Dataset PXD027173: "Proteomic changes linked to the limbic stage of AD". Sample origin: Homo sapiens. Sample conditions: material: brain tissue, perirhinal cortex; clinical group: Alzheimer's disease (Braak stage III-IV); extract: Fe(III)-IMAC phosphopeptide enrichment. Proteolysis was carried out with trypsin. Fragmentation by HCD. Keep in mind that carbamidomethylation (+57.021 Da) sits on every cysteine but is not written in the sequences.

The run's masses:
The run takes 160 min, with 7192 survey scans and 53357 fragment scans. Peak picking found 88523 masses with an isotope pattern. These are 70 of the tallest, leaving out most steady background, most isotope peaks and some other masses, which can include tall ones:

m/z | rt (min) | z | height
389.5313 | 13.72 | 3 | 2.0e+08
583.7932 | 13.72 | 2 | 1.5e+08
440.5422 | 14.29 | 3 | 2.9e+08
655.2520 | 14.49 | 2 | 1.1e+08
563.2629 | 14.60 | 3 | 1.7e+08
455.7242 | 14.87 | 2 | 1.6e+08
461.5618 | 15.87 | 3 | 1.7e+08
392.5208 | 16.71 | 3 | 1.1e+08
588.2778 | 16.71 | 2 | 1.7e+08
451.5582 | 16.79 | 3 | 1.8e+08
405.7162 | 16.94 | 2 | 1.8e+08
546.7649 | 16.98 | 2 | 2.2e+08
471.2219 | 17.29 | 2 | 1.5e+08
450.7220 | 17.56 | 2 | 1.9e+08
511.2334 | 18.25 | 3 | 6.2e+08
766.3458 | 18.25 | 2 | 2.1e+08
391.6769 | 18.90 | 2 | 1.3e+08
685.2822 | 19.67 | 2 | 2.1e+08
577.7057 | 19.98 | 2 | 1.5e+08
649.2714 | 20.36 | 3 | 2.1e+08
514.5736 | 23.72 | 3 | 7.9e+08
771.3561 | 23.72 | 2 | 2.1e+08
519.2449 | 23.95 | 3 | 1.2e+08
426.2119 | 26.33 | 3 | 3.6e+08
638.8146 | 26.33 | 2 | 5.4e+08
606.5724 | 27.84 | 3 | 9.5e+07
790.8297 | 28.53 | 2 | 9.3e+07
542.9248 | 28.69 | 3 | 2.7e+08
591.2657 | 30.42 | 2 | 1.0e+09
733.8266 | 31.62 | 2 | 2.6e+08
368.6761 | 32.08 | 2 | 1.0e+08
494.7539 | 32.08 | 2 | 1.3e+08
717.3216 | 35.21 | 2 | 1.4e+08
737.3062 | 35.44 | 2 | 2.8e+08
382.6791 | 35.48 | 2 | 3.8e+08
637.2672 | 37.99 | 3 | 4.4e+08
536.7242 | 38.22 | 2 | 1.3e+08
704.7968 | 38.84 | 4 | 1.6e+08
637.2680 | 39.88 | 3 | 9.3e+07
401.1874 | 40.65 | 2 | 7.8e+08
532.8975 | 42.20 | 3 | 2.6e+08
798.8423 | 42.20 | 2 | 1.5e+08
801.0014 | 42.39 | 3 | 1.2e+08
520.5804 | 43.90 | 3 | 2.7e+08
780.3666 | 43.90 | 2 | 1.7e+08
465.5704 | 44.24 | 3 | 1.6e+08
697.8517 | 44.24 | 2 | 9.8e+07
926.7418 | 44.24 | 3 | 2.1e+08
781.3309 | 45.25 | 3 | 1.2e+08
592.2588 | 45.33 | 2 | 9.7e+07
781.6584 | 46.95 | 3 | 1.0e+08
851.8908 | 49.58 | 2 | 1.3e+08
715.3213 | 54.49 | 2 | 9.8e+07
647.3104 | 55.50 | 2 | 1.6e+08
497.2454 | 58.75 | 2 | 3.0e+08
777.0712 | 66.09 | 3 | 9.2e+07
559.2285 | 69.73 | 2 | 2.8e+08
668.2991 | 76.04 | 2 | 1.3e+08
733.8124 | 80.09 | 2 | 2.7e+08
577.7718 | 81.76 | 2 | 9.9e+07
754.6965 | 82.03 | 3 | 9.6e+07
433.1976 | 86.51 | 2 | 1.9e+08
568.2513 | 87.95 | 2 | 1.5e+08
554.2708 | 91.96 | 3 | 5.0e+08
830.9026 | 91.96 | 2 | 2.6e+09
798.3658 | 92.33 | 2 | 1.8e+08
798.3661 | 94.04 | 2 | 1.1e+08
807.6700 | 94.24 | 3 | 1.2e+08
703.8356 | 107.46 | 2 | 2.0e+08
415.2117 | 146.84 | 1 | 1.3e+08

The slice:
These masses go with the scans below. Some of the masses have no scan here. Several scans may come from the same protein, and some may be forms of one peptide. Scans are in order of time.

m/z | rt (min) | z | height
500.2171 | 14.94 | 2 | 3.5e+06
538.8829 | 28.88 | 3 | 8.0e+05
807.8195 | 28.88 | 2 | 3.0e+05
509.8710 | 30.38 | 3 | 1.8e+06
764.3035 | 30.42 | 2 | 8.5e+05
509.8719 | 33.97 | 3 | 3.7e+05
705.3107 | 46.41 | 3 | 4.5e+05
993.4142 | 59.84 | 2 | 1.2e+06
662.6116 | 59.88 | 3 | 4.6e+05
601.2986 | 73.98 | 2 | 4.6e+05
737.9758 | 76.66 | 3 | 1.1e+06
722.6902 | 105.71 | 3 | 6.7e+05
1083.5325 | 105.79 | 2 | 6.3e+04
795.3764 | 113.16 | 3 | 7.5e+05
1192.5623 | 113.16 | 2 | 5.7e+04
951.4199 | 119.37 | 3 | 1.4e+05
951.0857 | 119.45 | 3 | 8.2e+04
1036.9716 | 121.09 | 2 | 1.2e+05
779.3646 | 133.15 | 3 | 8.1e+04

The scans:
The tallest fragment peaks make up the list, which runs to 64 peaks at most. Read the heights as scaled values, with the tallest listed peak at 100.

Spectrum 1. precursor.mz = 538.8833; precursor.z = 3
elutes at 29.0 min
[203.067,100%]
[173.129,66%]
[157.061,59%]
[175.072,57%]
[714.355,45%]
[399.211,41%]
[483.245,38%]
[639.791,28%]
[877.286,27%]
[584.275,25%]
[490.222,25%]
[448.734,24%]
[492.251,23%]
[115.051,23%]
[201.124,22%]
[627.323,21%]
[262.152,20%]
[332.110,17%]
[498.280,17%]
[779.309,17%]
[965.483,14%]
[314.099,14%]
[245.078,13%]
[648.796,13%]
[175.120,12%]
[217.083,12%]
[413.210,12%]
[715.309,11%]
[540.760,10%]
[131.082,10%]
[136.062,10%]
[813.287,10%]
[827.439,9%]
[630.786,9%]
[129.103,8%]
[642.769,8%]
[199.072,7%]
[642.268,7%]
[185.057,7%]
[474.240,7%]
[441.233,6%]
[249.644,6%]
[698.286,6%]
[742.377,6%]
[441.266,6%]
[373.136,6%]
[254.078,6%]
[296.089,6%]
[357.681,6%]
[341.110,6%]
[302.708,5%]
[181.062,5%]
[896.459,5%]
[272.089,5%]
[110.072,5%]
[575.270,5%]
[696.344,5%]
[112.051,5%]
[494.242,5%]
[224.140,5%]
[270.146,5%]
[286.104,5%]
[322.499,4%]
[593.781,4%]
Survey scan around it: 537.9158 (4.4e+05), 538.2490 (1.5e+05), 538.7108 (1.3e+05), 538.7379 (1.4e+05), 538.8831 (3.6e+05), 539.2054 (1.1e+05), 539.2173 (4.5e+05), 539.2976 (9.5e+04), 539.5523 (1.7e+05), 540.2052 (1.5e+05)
Call: SDESDSS[Phospho]LSEVHSR
Match probability: 0.95
Not ruled out: none close
From: a variant or close relative of Kinesin-like protein KIF21A (KIF21A, Q7Z4S6)
Ions assigned:
* 175.12 = y1 +R
* 262.15 = y2 +S
* 399.21 = y3 +H
* 498.28 = y4 +V
* 249.64 = y4++
* 627.32 = y5 +E
* 714.36 = y6 +S
* 357.68 = y6++
* 827.44 = y7 +L
* 642.27 = y11++
* 203.07 = b2 +SD
* 332.11 = b3 +E
* 696.34 = y6-H2O
* 896.46 = y8-H3PO4
* 448.73 = y8-H3PO4++
* 492.25 = y9-H3PO4++
* 715.31 = y13-H3PO4++
* 185.06 = b2-H2O
* 314.10 = b3-H2O
* 175.07 = a2
* 173.13 = int(LS-CO)
* 199.07 = int(ES-H2O)
* 201.12 = int(LS)
* 217.08 = int(ES)
* 245.08 = int(DE)
* 110.07 = immonium H
* 642.77 = y11++ isotope

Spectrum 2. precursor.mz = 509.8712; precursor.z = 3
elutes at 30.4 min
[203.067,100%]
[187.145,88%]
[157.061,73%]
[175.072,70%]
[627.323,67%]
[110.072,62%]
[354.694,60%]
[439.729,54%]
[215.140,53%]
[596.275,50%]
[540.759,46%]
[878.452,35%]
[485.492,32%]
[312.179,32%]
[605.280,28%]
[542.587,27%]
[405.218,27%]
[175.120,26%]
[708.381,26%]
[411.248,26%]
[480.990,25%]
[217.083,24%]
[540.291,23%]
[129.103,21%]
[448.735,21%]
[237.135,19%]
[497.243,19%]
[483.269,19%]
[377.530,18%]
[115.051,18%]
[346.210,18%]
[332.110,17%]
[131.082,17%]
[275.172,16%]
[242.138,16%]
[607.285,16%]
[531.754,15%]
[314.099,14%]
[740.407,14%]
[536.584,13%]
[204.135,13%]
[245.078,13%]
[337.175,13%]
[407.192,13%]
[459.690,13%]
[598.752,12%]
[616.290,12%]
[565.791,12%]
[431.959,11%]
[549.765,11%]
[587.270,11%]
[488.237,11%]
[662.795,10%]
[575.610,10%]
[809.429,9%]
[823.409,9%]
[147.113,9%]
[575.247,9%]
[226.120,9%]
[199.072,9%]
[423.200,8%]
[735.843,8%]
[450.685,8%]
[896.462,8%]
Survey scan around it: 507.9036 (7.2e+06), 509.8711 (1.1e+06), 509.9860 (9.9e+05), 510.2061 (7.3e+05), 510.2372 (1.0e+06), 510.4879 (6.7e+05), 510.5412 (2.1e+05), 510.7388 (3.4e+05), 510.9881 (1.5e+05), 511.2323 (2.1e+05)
Call: SDESDSS[Phospho]LSEVHR
Match probability: 0.95
Not ruled out: none close
From: Kinesin-like protein KIF21A (KIF21A, Q7Z4S6)
Ions assigned:
* 175.12 = y1 +R
* 312.18 = y2 +H
* 411.25 = y3 +V
* 540.29 = y4 +E
* 627.32 = y5 +S
* 740.41 = y6 +L
* 598.75 = y10++
* 203.07 = b2 +SD
* 332.11 = b3 +E
* 809.43 = y7-H3PO4
* 405.22 = y7-H3PO4++
* 896.46 = y8-H3PO4
* 448.74 = y8-H3PO4++
* 549.77 = y10-H3PO4++
* 314.10 = b3-H2O
* 175.07 = a2
* 110.07 = immonium H

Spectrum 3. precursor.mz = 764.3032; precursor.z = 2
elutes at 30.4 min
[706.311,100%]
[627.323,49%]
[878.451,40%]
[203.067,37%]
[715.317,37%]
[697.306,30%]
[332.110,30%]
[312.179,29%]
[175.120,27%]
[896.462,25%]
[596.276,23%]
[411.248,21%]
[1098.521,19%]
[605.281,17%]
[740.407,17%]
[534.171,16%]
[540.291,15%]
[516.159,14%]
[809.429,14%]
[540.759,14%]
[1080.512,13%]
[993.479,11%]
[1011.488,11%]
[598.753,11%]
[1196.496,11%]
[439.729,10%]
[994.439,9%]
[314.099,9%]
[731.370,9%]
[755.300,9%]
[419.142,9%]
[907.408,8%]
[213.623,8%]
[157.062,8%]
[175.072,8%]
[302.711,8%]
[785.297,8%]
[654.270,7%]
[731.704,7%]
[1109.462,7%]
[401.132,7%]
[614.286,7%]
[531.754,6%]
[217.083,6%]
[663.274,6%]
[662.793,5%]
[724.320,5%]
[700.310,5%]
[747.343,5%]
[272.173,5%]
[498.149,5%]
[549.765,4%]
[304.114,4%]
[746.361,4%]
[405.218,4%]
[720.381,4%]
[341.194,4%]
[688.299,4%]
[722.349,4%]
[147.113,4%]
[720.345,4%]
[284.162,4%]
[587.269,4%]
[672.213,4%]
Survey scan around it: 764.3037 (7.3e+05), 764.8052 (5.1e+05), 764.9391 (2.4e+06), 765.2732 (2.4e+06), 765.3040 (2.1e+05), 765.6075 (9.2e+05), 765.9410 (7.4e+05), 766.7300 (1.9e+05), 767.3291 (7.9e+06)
The same neutral mass as scan 2, in a different charge state and at about the same time. Shared peaks include that scan's b3, y1, y2, y3, y4, y5, y6 and y10++.
Call: SDESDSS[Phospho]LSEVHR
Match probability: 0.99
Not ruled out: none close
From: Kinesin-like protein KIF21A (KIF21A, Q7Z4S6)
Ions assigned:
* 175.12 = y1 +R
* 312.18 = y2 +H
* 411.25 = y3 +V
* 540.29 = y4 +E
* 627.32 = y5 +S
* 740.41 = y6 +L
* 907.41 = y7 +S[Phospho]
* 994.44 = y8 +S
* 1109.46 = y9 +D
* 1196.50 = y10 +S
* 598.75 = y10++
* 663.27 = y11++ +E
* 203.07 = b2 +SD
* 332.11 = b3 +E
* 419.14 = b4 +S
* 534.17 = b5 +D
* 809.43 = y7-H3PO4
* 405.22 = y7-H3PO4++
* 896.46 = y8-H3PO4
* 1011.49 = y9-H3PO4
* 1098.52 = y10-H3PO4
* 549.77 = y10-H3PO4++
* 614.29 = y11-H3PO4++
* 654.27 = y11-H2O++
* 314.10 = b3-H2O
* 401.13 = b4-H2O
* 516.16 = b5-H2O
* 175.07 = a2
* 304.11 = a3
* 715.32 = precursor-H3PO4++
* 755.30 = precursor-H2O++
* 217.08 = int(ES)

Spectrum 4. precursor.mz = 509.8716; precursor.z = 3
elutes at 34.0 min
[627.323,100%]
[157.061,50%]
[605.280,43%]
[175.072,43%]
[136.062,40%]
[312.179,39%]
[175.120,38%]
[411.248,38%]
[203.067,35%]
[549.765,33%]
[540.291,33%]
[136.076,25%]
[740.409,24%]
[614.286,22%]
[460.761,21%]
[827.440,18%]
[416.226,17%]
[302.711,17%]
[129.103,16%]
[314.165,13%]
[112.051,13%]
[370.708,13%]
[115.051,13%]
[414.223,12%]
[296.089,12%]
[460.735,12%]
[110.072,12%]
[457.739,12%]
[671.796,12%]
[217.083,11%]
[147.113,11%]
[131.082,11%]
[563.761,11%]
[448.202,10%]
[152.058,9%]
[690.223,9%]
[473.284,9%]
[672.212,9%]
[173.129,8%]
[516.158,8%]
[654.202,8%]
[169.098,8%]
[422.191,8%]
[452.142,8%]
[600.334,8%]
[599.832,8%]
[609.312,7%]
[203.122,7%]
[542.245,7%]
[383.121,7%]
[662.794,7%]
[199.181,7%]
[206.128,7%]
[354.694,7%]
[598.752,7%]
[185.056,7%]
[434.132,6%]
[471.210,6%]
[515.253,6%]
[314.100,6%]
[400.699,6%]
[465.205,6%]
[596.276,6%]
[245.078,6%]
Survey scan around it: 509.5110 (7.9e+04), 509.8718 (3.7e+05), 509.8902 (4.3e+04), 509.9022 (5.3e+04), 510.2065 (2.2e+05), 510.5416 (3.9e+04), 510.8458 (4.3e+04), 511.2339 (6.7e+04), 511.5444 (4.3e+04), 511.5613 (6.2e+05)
Same neutral mass as scan 3, at another charge, but 4 min later. A modification may sit on another residue here, which would move the fragments between the two sites. The peaks in common include that scan's b2, y1, y2, y3, y4, y5, y6 and y10++.
Call: SDES[Phospho]DSSLSEVHR
Match probability: 0.99
Not ruled out: none close
From: Kinesin-like protein KIF21A (KIF21A, Q7Z4S6)
Ions assigned:
* 175.12 = y1 +R
* 312.18 = y2 +H
* 411.25 = y3 +V
* 206.13 = y3++
* 540.29 = y4 +E
* 627.32 = y5 +S
* 314.17 = y5++
* 740.41 = y6 +L
* 370.71 = y6++
* 827.44 = y7 +S
* 414.22 = y7++
* 457.74 = y8++ +S
* 515.25 = y9++ +D
* 598.75 = y10++ +S[Phospho]
* 203.07 = b2 +SD
* 609.31 = y5-H2O
* 549.77 = y10-H3PO4++
* 614.29 = y11-H3PO4++
* 671.80 = y12-H3PO4++
* 185.06 = b2-H2O
* 314.10 = b3-H2O
* 516.16 = b5-H3PO4
* 690.22 = b7-H3PO4
* 175.07 = a2
* 217.08 = int(SE)
* 245.08 = int(DE)
* 110.07 = immonium H

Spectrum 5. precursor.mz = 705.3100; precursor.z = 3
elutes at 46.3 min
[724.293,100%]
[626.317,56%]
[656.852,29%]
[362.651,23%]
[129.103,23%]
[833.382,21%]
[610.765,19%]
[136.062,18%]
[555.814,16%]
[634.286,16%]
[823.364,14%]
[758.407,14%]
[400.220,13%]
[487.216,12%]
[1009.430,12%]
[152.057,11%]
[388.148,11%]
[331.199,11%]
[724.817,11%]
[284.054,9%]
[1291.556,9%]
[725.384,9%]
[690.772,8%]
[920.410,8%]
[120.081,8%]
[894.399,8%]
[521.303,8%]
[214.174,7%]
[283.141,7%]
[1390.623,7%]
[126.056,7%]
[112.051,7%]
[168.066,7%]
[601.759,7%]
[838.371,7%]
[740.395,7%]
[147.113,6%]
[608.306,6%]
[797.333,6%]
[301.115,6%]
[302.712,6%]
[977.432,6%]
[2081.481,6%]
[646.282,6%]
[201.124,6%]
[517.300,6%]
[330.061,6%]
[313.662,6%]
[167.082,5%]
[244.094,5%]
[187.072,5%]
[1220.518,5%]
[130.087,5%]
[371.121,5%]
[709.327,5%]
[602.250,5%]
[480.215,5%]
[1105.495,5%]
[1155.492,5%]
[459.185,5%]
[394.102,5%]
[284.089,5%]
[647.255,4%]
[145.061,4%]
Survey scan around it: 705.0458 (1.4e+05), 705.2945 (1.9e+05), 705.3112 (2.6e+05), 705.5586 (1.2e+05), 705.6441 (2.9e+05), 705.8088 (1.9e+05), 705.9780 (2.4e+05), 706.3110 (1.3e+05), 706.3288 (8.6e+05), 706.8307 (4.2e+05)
Call: KENDFAQSGQDAVPES[Phospho]PSK
Match probability: 0.98
Not ruled out: none close
From: NUAK family SNF1-like kinase 1 (NUAK1, O60285)
Ions assigned:
* 147.11 = y1 +K
* 331.20 = y3 +PS
* 724.29 = y6 +PES[Phospho]
* 362.65 = y6++
* 823.36 = y7 +V
* 894.40 = y8 +A
* 1009.43 = y9 +D
* 487.22 = b4
* 634.29 = b5 +F
* 833.38 = b7 +AQ
* 920.41 = b8 +S
* 977.43 = b9 +G
* 1105.50 = b10 +Q
* 1220.52 = b11 +D
* 610.77 = b11++
* 1291.56 = b12 +A
* 646.28 = b12++
* 1390.62 = b13 +V
* 129.10 = y1-H2O
* 130.09 = y1-NH3
* 400.22 = y4-H3PO4
* 626.32 = y6-H3PO4
* 313.66 = y6-H3PO4++
* 725.38 = y7-H3PO4
* 480.22 = b9-H2O++
* 601.76 = b11-H2O++
* 602.25 = b11-NH3++
* 145.06 = int(SG)
* 187.07 = int(DA)
* 244.09 = int(EN)
* 301.12 = int(GQD)
* 388.15 = int(SGQD)
* 394.10 = int(PES[Phospho])
* 120.08 = immonium F

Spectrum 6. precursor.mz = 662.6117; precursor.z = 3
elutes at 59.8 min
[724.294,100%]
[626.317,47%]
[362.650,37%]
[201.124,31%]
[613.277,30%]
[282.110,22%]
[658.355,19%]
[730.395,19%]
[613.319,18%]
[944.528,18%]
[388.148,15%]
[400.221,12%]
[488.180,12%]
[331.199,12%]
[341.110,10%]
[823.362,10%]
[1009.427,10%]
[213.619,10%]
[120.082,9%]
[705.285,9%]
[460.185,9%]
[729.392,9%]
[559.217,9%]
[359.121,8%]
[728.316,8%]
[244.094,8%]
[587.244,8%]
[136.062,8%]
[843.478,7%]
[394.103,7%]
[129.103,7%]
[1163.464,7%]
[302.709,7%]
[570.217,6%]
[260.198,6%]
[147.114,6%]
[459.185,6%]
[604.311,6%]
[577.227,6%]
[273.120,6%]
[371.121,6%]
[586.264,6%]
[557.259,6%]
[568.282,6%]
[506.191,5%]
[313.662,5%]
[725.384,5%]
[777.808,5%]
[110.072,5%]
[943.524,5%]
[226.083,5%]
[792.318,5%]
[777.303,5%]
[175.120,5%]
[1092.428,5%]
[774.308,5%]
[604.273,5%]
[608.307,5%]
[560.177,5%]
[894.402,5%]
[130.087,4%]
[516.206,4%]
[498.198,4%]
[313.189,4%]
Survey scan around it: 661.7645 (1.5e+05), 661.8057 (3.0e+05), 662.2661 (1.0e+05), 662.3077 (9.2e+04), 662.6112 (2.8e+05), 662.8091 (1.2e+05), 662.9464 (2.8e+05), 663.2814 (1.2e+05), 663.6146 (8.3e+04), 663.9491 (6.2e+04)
Compared with scan 5, the neutral mass is about 128.09 Da lighter. The peaks in common include that scan's y1, y3, y6, y6++, y7, y8 and y9. Moved by the same mass: scan 5's b4 to 359.12 (b3 here), b5 to 506.19 (b4 here), b7 to 705.29 (b6 here), b8 to 792.32 (b7 here), b11 to 1092.43 (b10 here).
Call: ENDFAQSGQDAVPES[Phospho]PSK
Match probability: 0.98
Not ruled out: none close
From: NUAK family SNF1-like kinase 1 (NUAK1, O60285)
Ions assigned:
* 147.11 = y1 +K
* 331.20 = y3 +PS
* 498.20 = y4 +S[Phospho]
* 724.29 = y6 +PE
* 362.65 = y6++
* 823.36 = y7 +V
* 894.40 = y8 +A
* 1009.43 = y9 +D
* 244.09 = b2 +EN
* 359.12 = b3 +D
* 506.19 = b4 +F
* 577.23 = b5 +A
* 705.29 = b6 +Q
* 792.32 = b7 +S
* 1092.43 = b10 +GQD
* 1163.46 = b11 +A
* 129.10 = y1-H2O
* 130.09 = y1-NH3
* 313.19 = y3-H2O
* 400.22 = y4-H3PO4
* 626.32 = y6-H3PO4
* 313.66 = y6-H3PO4++
* 725.38 = y7-H3PO4
* 226.08 = b2-H2O
* 341.11 = b3-H2O
* 488.18 = b4-H2O
* 559.22 = b5-H2O
* 774.31 = b7-H2O
* 273.12 = int(QSG)
* 388.15 = int(SGQD)
* 394.10 = int(PES[Phospho])
* 120.08 = immonium F

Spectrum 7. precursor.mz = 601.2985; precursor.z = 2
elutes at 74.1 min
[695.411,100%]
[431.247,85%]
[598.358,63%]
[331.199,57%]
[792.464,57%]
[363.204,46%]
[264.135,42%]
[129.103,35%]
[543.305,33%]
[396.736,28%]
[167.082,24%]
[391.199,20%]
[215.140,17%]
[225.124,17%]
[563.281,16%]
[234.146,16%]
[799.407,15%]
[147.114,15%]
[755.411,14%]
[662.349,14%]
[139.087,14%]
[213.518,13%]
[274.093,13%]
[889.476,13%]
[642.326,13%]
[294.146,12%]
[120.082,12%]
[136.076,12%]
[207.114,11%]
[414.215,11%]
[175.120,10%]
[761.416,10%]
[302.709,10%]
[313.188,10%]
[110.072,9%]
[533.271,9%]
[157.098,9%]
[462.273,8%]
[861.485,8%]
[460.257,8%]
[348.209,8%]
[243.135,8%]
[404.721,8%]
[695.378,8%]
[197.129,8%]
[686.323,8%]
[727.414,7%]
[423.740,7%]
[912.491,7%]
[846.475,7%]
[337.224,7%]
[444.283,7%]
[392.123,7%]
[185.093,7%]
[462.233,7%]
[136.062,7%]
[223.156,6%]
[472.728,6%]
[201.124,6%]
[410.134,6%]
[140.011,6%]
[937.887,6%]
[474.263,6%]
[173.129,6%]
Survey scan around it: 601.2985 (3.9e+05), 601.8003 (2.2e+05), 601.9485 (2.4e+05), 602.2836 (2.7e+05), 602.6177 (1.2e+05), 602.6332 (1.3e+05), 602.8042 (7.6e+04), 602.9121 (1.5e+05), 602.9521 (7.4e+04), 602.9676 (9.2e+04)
Call: ELS[Phospho]PPPGLPSK
Match probability: 0.99
Not ruled out: none close
From: Kinesin-like protein KIF21A (KIF21A, Q7Z4S6)
Ions assigned:
* 147.11 = y1 +K
* 234.15 = y2 +S
* 331.20 = y3 +P
* 444.28 = y4 +L
* 598.36 = y6 +PG
* 695.41 = y7 +P
* 348.21 = y7++
* 792.46 = y8 +P
* 396.74 = y8++
* 243.14 = b2 +EL
* 410.13 = b3 +S[Phospho]
* 129.10 = y1-H2O
* 313.19 = y3-H2O
* 861.49 = y9-H3PO4
* 431.25 = y9-H3PO4++
* 225.12 = b2-H2O
* 392.12 = b3-H2O
* 215.14 = a2
* 157.10 = int(PS-CO)
* 167.08 = int(PS-H2O)
* 185.09 = int(PS)
* 462.27 = int(PPPGL)

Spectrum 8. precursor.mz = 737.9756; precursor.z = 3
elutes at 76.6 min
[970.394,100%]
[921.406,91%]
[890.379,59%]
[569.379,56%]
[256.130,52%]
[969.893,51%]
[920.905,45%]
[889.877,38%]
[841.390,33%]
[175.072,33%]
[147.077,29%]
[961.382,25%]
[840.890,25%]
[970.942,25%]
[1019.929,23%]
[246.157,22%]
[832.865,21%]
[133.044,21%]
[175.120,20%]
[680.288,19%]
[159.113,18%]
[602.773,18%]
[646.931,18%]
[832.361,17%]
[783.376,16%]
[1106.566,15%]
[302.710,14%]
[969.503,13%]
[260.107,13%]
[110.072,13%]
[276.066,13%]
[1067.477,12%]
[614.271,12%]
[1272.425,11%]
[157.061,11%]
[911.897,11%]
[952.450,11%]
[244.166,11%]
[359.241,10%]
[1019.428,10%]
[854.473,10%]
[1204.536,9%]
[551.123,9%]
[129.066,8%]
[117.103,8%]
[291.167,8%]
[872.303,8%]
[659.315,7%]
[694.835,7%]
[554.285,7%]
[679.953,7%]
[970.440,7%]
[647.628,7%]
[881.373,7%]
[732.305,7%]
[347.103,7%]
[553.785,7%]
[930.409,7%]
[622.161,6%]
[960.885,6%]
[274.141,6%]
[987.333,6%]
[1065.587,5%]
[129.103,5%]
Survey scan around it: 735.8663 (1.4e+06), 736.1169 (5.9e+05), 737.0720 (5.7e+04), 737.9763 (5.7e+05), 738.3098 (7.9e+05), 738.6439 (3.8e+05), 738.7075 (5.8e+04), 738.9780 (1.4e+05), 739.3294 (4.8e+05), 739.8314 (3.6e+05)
Call: SSVCDCDALHDSES[Phospho]PLLAR
Match probability: 0.90
Not ruled out: SSVCDCDALHDS[Phospho]ESPLLAR, 0.10
The site of the modification is ambiguous.
From: NUAK family SNF1-like kinase 1 (NUAK1, O60285)
Ions assigned (top candidate):
* 175.12 = y1 +R
* 246.16 = y2 +A
* 359.24 = y3 +L
* 569.38 = y5 +PL
* 952.45 = y8 +SES[Phospho]
* 1067.48 = y9 +D
* 1204.54 = y10 +H
* 602.77 = y10++
* 659.32 = y11++ +L
* 694.84 = y12++ +A
* 832.36 = y14++ +CD
* 889.88 = y15++ +D
* 969.89 = y16++ +C
* 646.93 = y16+++
* 1019.43 = y17++ +V
* 679.95 = y17+++
* 175.07 = b2 +SS
* 274.14 = b3 +V
* 854.47 = y8-H3PO4
* 969.50 = y9-H3PO4
* 1106.57 = y10-H3PO4
* 553.79 = y10-H3PO4++
* 783.38 = y14-H3PO4++
* 840.89 = y15-H3PO4++
* 920.91 = y16-H3PO4++
* 960.89 = y16-H2O++
* 961.38 = y16-NH3++
* 970.44 = y17-H3PO4++
* 157.06 = b2-H2O
* 256.13 = b3-H2O
* 147.08 = a2
* 732.31 = precursor-NH3+++
* 260.11 = int(VC)
* 276.07 = int(CD)
* 347.10 = int(CDA)
* 551.12 = int(CDCD)
* 110.07 = immonium H
* 133.04 = immonium C(cam)
* 554.29 = y10-H3PO4++ isotope
* 832.87 = y14++ isotope
* 841.39 = y15-H3PO4++ isotope
* 890.38 = y15++ isotope
* 921.41 = y16-H3PO4++ isotope
* 970.39 = y16++ isotope
* 1019.93 = y17++ isotope

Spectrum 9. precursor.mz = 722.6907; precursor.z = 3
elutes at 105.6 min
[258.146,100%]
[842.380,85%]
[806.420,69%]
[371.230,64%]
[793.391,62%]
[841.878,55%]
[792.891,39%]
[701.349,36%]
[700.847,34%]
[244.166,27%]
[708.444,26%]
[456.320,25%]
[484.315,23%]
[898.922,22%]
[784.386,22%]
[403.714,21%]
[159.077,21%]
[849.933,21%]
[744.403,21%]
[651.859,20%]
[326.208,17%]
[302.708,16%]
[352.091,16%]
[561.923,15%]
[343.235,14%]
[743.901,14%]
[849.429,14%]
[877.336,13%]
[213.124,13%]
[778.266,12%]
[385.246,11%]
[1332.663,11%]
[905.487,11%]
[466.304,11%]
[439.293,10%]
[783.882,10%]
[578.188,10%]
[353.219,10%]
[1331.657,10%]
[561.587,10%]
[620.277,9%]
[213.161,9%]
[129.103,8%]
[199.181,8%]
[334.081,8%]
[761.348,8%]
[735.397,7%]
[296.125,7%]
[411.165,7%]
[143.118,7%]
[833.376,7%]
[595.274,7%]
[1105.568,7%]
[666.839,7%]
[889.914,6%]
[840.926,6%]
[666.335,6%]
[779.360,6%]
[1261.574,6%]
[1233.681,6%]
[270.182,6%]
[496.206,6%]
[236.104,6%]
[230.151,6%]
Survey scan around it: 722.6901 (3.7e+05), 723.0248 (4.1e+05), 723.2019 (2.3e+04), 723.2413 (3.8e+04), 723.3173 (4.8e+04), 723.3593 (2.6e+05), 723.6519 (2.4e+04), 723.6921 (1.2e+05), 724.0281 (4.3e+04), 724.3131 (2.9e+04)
Call: TGVLLPSS[Phospho]PEAEVPGKLS[Phospho]PK
Match probability: 0.98
Not ruled out: none close
From: NUAK family SNF1-like kinase 1 (NUAK1, O60285)
Ions assigned:
* 244.17 = y2 +PK
* 411.17 = y3 +S[Phospho]
* 806.42 = y7
* 403.71 = y7++
* 905.49 = y8 +V
* 1105.57 = y10 +AE
* 1331.66 = y12 +PE
* 666.34 = y12++
* 841.88 = y15++ +PSS[Phospho]
* 159.08 = b2 +TG
* 258.15 = b3 +V
* 371.23 = b4 +L
* 484.32 = b5 +L
* 1261.57 = b12
* 129.10 = y1-H2O
* 708.44 = y7-H3PO4
* 1233.68 = y12-H3PO4
* 700.85 = y13-H3PO4++
* 792.89 = y15-H3PO4++
* 849.43 = y16-H3PO4++
* 889.91 = y16-NH3++
* 353.22 = b4-H2O
* 466.30 = b5-H2O
* 230.15 = a3
* 343.24 = a4
* 456.32 = a5
* 213.16 = int(VL)
* 270.18 = int(GVL)
* 334.08 = int(PSS[Phospho]-H2O)
* 352.09 = int(PSS[Phospho])
* 578.19 = int(PSS[Phospho]PE)
* 666.84 = y12++ isotope
* 701.35 = y13-H3PO4++ isotope
* 793.39 = y15-H3PO4++ isotope
* 842.38 = y15++ isotope
* 849.93 = y16-H3PO4++ isotope
* 1332.66 = y12 isotope

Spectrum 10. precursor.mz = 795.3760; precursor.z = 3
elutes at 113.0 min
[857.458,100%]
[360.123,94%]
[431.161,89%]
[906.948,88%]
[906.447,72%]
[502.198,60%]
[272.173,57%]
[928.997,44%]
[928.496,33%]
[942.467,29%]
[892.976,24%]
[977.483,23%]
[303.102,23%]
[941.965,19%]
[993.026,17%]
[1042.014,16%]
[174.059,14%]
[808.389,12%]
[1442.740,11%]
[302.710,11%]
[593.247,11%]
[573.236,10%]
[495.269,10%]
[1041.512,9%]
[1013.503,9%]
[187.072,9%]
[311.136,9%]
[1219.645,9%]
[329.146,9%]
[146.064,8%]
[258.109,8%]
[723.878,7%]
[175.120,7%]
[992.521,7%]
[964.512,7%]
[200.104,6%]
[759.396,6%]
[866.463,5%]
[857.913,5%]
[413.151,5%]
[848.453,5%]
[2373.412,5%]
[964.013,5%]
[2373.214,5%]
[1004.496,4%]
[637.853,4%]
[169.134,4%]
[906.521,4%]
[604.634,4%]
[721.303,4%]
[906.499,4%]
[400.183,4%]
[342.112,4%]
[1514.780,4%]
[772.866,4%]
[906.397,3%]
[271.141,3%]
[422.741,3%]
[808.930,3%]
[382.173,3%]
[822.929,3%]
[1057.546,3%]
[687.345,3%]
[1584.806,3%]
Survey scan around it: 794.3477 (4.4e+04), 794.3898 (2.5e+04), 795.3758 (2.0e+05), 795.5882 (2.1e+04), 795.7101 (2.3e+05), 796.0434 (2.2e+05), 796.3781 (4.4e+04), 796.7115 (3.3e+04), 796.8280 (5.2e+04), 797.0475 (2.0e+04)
Call: [Acetyl]-MEGAAAPVAGDRPDLGLGAPGS[Phospho]PR
Match probability: 0.99
Not ruled out: none close
From: NUAK family SNF1-like kinase 1 (NUAK1, O60285)
Ions assigned:
* 175.12 = y1 +R
* 272.17 = y2 +P
* 593.25 = y5 +PGS[Phospho]
* 721.30 = y7 +GA
* 1004.50 = y10 +LGL
* 772.87 = y15++
* 808.39 = y16++ +A
* 857.91 = y17++ +V
* 906.45 = y18++ +P
* 941.97 = y19++ +A
* 977.48 = y20++ +A
* 1041.51 = y22++ +GA
* 174.06 = b1 +[Acetyl]-M
* 303.10 = b2 +E
* 360.12 = b3 +G
* 431.16 = b4 +A
* 502.20 = b5 +A
* 573.24 = b6 +A
* 495.27 = y5-H3PO4
* 906.52 = y10-H3PO4
* 637.85 = y13-H3PO4++
* 723.88 = y15-H3PO4++
* 759.40 = y16-H3PO4++
* 808.93 = y17-H3PO4++
* 857.46 = y18-H3PO4++
* 892.98 = y19-H3PO4++
* 928.50 = y20-H3PO4++
* 964.01 = y21-H3PO4++
* 992.52 = y22-H3PO4++
* 342.11 = b3-H2O
* 413.15 = b4-H2O
* 146.06 = a1
* 187.07 = int(EG)
* 200.10 = int(GAA)
* 258.11 = int(EGA)
* 271.14 = int(GAAA)
* 329.15 = int(EGAA)
* 906.95 = y18++ isotope
* 929.00 = y20-H3PO4++ isotope
* 942.47 = y19++ isotope
* 964.51 = y21-H3PO4++ isotope
* 1042.01 = y22++ isotope

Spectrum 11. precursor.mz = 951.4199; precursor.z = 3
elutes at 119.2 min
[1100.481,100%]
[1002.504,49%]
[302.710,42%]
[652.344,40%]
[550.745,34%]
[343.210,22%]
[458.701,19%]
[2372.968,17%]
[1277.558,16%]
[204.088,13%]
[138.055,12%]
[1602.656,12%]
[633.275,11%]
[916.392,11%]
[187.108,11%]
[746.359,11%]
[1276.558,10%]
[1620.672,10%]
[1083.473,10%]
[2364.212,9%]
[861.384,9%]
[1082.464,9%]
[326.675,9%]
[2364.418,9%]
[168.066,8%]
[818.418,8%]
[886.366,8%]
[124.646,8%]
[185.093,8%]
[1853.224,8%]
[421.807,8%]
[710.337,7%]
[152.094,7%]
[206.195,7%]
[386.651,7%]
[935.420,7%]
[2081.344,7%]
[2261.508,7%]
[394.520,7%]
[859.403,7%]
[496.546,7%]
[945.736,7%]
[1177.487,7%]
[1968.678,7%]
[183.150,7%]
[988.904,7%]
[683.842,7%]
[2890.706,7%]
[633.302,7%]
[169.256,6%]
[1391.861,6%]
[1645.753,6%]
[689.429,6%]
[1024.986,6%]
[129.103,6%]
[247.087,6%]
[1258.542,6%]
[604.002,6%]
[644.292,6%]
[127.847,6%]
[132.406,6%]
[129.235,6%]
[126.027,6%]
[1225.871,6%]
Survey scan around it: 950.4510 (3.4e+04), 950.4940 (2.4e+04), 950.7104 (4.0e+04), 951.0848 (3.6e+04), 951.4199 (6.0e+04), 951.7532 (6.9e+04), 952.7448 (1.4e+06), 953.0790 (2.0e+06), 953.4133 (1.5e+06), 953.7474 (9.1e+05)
Call: SESSELLDSNDVMGSSIPSPS[Phospho]PPDPAR as its M+1 isotope
Match probability: 0.90
Not ruled out: none close
From: NUAK family SNF1-like kinase 1 (NUAK1, O60285)
Ions assigned:
* 343.21 = y3 +PAR
* 652.34 = y6 +PPD
* 326.68 = y6++
* 916.39 = y8 +PS[Phospho]
* 458.70 = y8++
* 1100.48 = y10 +PS
* 550.75 = y10++
* 633.28 = b6
* 746.36 = b7 +L
* 861.38 = b8 +D
* 1177.49 = b11 +SND
* 1276.56 = b12 +V
* 818.42 = y8-H3PO4
* 1002.50 = y10-H3PO4
* 1082.46 = y10-H2O
* 1258.54 = b12-H2O
* 1620.67 = b16-H2O
* 185.09 = int(PS)
* 1083.47 = y10-H2O isotope
* 1277.56 = b12 isotope

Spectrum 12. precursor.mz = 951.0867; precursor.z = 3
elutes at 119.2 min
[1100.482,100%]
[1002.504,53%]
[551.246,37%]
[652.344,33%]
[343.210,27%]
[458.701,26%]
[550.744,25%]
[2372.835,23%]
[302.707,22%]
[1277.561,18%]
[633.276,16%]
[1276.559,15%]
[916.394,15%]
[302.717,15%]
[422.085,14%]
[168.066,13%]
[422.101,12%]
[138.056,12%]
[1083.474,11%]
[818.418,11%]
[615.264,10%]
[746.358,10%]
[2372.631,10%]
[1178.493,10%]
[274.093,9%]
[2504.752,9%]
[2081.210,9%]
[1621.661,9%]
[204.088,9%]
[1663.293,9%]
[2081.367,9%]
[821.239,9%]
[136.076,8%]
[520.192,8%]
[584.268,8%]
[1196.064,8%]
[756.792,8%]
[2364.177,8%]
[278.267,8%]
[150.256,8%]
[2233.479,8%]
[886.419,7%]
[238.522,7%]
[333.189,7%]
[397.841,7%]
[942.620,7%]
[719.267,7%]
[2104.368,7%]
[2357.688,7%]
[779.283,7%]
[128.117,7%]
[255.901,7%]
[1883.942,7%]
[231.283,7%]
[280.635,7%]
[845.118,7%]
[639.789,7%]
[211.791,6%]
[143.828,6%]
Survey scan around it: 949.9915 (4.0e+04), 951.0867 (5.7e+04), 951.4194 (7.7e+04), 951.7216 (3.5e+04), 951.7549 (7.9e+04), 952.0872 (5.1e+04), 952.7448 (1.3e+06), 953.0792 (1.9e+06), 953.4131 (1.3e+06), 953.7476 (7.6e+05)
Call: SESSELLDSNDVMGSSIPSPS[Phospho]PPDPAR
Match probability: 0.90
Not ruled out: none close
From: NUAK family SNF1-like kinase 1 (NUAK1, O60285)
Ions assigned:
* 343.21 = y3 +PAR
* 652.34 = y6 +PPD
* 916.39 = y8 +PS[Phospho]
* 458.70 = y8++
* 1100.48 = y10 +PS
* 550.74 = y10++
* 520.19 = b5
* 633.28 = b6 +L
* 746.36 = b7 +L
* 1276.56 = b12
* 818.42 = y8-H3PO4
* 1002.50 = y10-H3PO4
* 615.26 = b6-H2O
* 1621.66 = b16-NH3
* 1277.56 = b12 isotope

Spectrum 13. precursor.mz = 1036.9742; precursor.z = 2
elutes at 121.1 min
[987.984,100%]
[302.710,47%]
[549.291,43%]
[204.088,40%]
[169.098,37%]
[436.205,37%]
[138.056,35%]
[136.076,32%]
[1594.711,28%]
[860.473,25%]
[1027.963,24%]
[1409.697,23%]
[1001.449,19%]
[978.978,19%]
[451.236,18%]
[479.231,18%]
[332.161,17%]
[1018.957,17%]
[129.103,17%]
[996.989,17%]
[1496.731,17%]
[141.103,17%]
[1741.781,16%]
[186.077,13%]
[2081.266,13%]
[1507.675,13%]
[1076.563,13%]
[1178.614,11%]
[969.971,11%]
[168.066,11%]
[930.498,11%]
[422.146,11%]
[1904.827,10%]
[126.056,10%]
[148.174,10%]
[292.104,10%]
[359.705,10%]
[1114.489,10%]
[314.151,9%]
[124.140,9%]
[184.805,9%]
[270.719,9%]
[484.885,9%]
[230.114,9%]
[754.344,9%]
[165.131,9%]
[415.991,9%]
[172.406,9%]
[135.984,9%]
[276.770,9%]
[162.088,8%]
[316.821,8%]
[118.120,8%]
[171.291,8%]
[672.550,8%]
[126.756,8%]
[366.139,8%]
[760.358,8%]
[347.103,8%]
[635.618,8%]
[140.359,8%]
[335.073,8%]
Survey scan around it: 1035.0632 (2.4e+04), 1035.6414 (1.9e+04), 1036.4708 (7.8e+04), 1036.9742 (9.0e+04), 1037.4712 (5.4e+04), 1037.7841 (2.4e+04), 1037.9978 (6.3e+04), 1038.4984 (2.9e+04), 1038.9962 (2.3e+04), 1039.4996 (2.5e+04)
Call: APYFSGSSTFS[Phospho]PTILSSDK as its M+1 isotope
Match probability: 0.85
Not ruled out: anything else, 0.15
From: Kinesin-like protein KIF21A (KIF21A, Q7Z4S6)
Ions assigned:
* 436.21 = y4
* 549.29 = y5 +L
* 860.47 = y8 +PTI
* 169.10 = b2 +AP
* 332.16 = b3 +Y
* 479.23 = b4 +F
* 129.10 = y1-H2O
* 1076.56 = y10-H3PO4
* 314.15 = b3-H2O
* 1114.49 = b11-H3PO4
* 141.10 = a2
* 451.24 = a4
* 1027.96 = precursor-NH3++
* 136.08 = immonium Y

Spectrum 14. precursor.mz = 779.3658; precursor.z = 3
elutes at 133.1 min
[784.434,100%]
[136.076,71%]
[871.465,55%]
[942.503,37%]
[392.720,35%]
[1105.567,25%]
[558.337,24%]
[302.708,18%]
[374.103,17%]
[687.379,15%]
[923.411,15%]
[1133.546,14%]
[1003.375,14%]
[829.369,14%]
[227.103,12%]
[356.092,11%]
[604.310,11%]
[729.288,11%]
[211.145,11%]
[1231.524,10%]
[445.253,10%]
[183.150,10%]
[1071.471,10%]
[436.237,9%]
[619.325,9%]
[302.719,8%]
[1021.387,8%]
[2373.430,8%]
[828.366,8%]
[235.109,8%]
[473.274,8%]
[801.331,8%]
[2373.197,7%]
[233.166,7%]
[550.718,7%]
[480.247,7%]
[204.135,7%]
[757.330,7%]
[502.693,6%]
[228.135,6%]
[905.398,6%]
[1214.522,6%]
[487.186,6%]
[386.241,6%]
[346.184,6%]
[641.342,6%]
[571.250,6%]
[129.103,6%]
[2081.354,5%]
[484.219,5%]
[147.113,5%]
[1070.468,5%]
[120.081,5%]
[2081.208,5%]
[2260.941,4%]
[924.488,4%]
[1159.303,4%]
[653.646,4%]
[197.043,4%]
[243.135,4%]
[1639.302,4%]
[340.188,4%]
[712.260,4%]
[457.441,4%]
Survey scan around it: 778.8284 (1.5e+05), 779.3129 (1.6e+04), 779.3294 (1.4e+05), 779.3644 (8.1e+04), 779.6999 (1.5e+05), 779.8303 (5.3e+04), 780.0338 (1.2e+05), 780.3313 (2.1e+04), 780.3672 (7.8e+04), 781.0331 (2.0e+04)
Call: FLQT[Phospho]FCGSPLYASPEIVNGR
Match probability: 0.65
Not ruled out: FLQTFCGS[Phospho]PLYASPEIVNGR, 0.35
The site of the modification is ambiguous.
From: NUAK family SNF1-like kinase 1 (NUAK1, O60285)
Ions assigned (top candidate):
* 346.18 = y3 +NGR
* 445.25 = y4 +V
* 558.34 = y5 +I
* 687.38 = y6 +E
* 784.43 = y7 +P
* 392.72 = y7++
* 871.47 = y8 +S
* 436.24 = y8++
* 942.50 = y9 +A
* 1105.57 = y10 +Y
* 1021.39 = b8
* 1231.52 = b10 +PL
* 924.49 = y9-H2O
* 619.33 = b5-H3PO4
* 923.41 = b8-H3PO4
* 1003.38 = b8-H2O
* 1133.55 = b10-H3PO4
* 233.17 = a2
* 183.15 = int(PL-CO)
* 211.15 = int(PL)
* 227.10 = int(PE)
* 235.11 = int(YA)
* 243.14 = int(EI)
* 340.19 = int(PEI)
* 120.08 = immonium F
* 136.08 = immonium Y

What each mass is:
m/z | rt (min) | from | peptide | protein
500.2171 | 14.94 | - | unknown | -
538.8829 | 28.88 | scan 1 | SDESDSS[Phospho]LSEVHSR | a variant or close relative of KIF21A
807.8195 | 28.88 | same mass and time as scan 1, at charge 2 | SDESDSS[Phospho]LSEVHSR | a variant or close relative of KIF21A
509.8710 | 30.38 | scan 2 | SDESDSS[Phospho]LSEVHR | KIF21A
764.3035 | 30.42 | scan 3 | SDESDSS[Phospho]LSEVHR | KIF21A
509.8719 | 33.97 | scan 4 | SDES[Phospho]DSSLSEVHR | KIF21A
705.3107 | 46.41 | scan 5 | KENDFAQSGQDAVPES[Phospho]PSK | NUAK1
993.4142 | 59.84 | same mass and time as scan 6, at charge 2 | ENDFAQSGQDAVPES[Phospho]PSK | NUAK1
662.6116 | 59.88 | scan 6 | ENDFAQSGQDAVPES[Phospho]PSK | NUAK1
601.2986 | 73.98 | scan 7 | ELS[Phospho]PPPGLPSK | KIF21A
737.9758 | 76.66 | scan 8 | SSVCDCDALHDSES[Phospho]PLLAR (site uncertain) | NUAK1
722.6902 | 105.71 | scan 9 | TGVLLPSS[Phospho]PEAEVPGKLS[Phospho]PK | NUAK1
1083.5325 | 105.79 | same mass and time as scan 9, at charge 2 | TGVLLPSS[Phospho]PEAEVPGKLS[Phospho]PK | NUAK1
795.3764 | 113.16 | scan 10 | [Acetyl]-MEGAAAPVAGDRPDLGLGAPGS[Phospho]PR | NUAK1
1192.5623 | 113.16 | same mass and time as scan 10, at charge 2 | [Acetyl]-MEGAAAPVAGDRPDLGLGAPGS[Phospho]PR | NUAK1
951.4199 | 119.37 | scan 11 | SESSELLDSNDVMGSSIPSPS[Phospho]PPDPAR as its M+1 isotope | NUAK1
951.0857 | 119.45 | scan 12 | SESSELLDSNDVMGSSIPSPS[Phospho]PPDPAR | NUAK1
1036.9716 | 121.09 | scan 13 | APYFSGSSTFS[Phospho]PTILSSDK as its M+1 isotope | KIF21A
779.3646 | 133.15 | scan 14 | FLQT[Phospho]FCGSPLYASPEIVNGR (site uncertain) | NUAK1

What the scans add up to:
- Scans 1, 2, 3, 4, 7 and 13: 4 peptides of Kinesin-like protein KIF21A (KIF21A, Q7Z4S6) or of its close relatives.
- Scans 5, 6, 8, 9, 10, 11, 12 and 14: 7 peptides of NUAK family SNF1-like kinase 1 (NUAK1, O60285). These scans cover residues 1-24, 208-227, 312-330, 373-391, 438-457 and 485-511 of its 661 residues.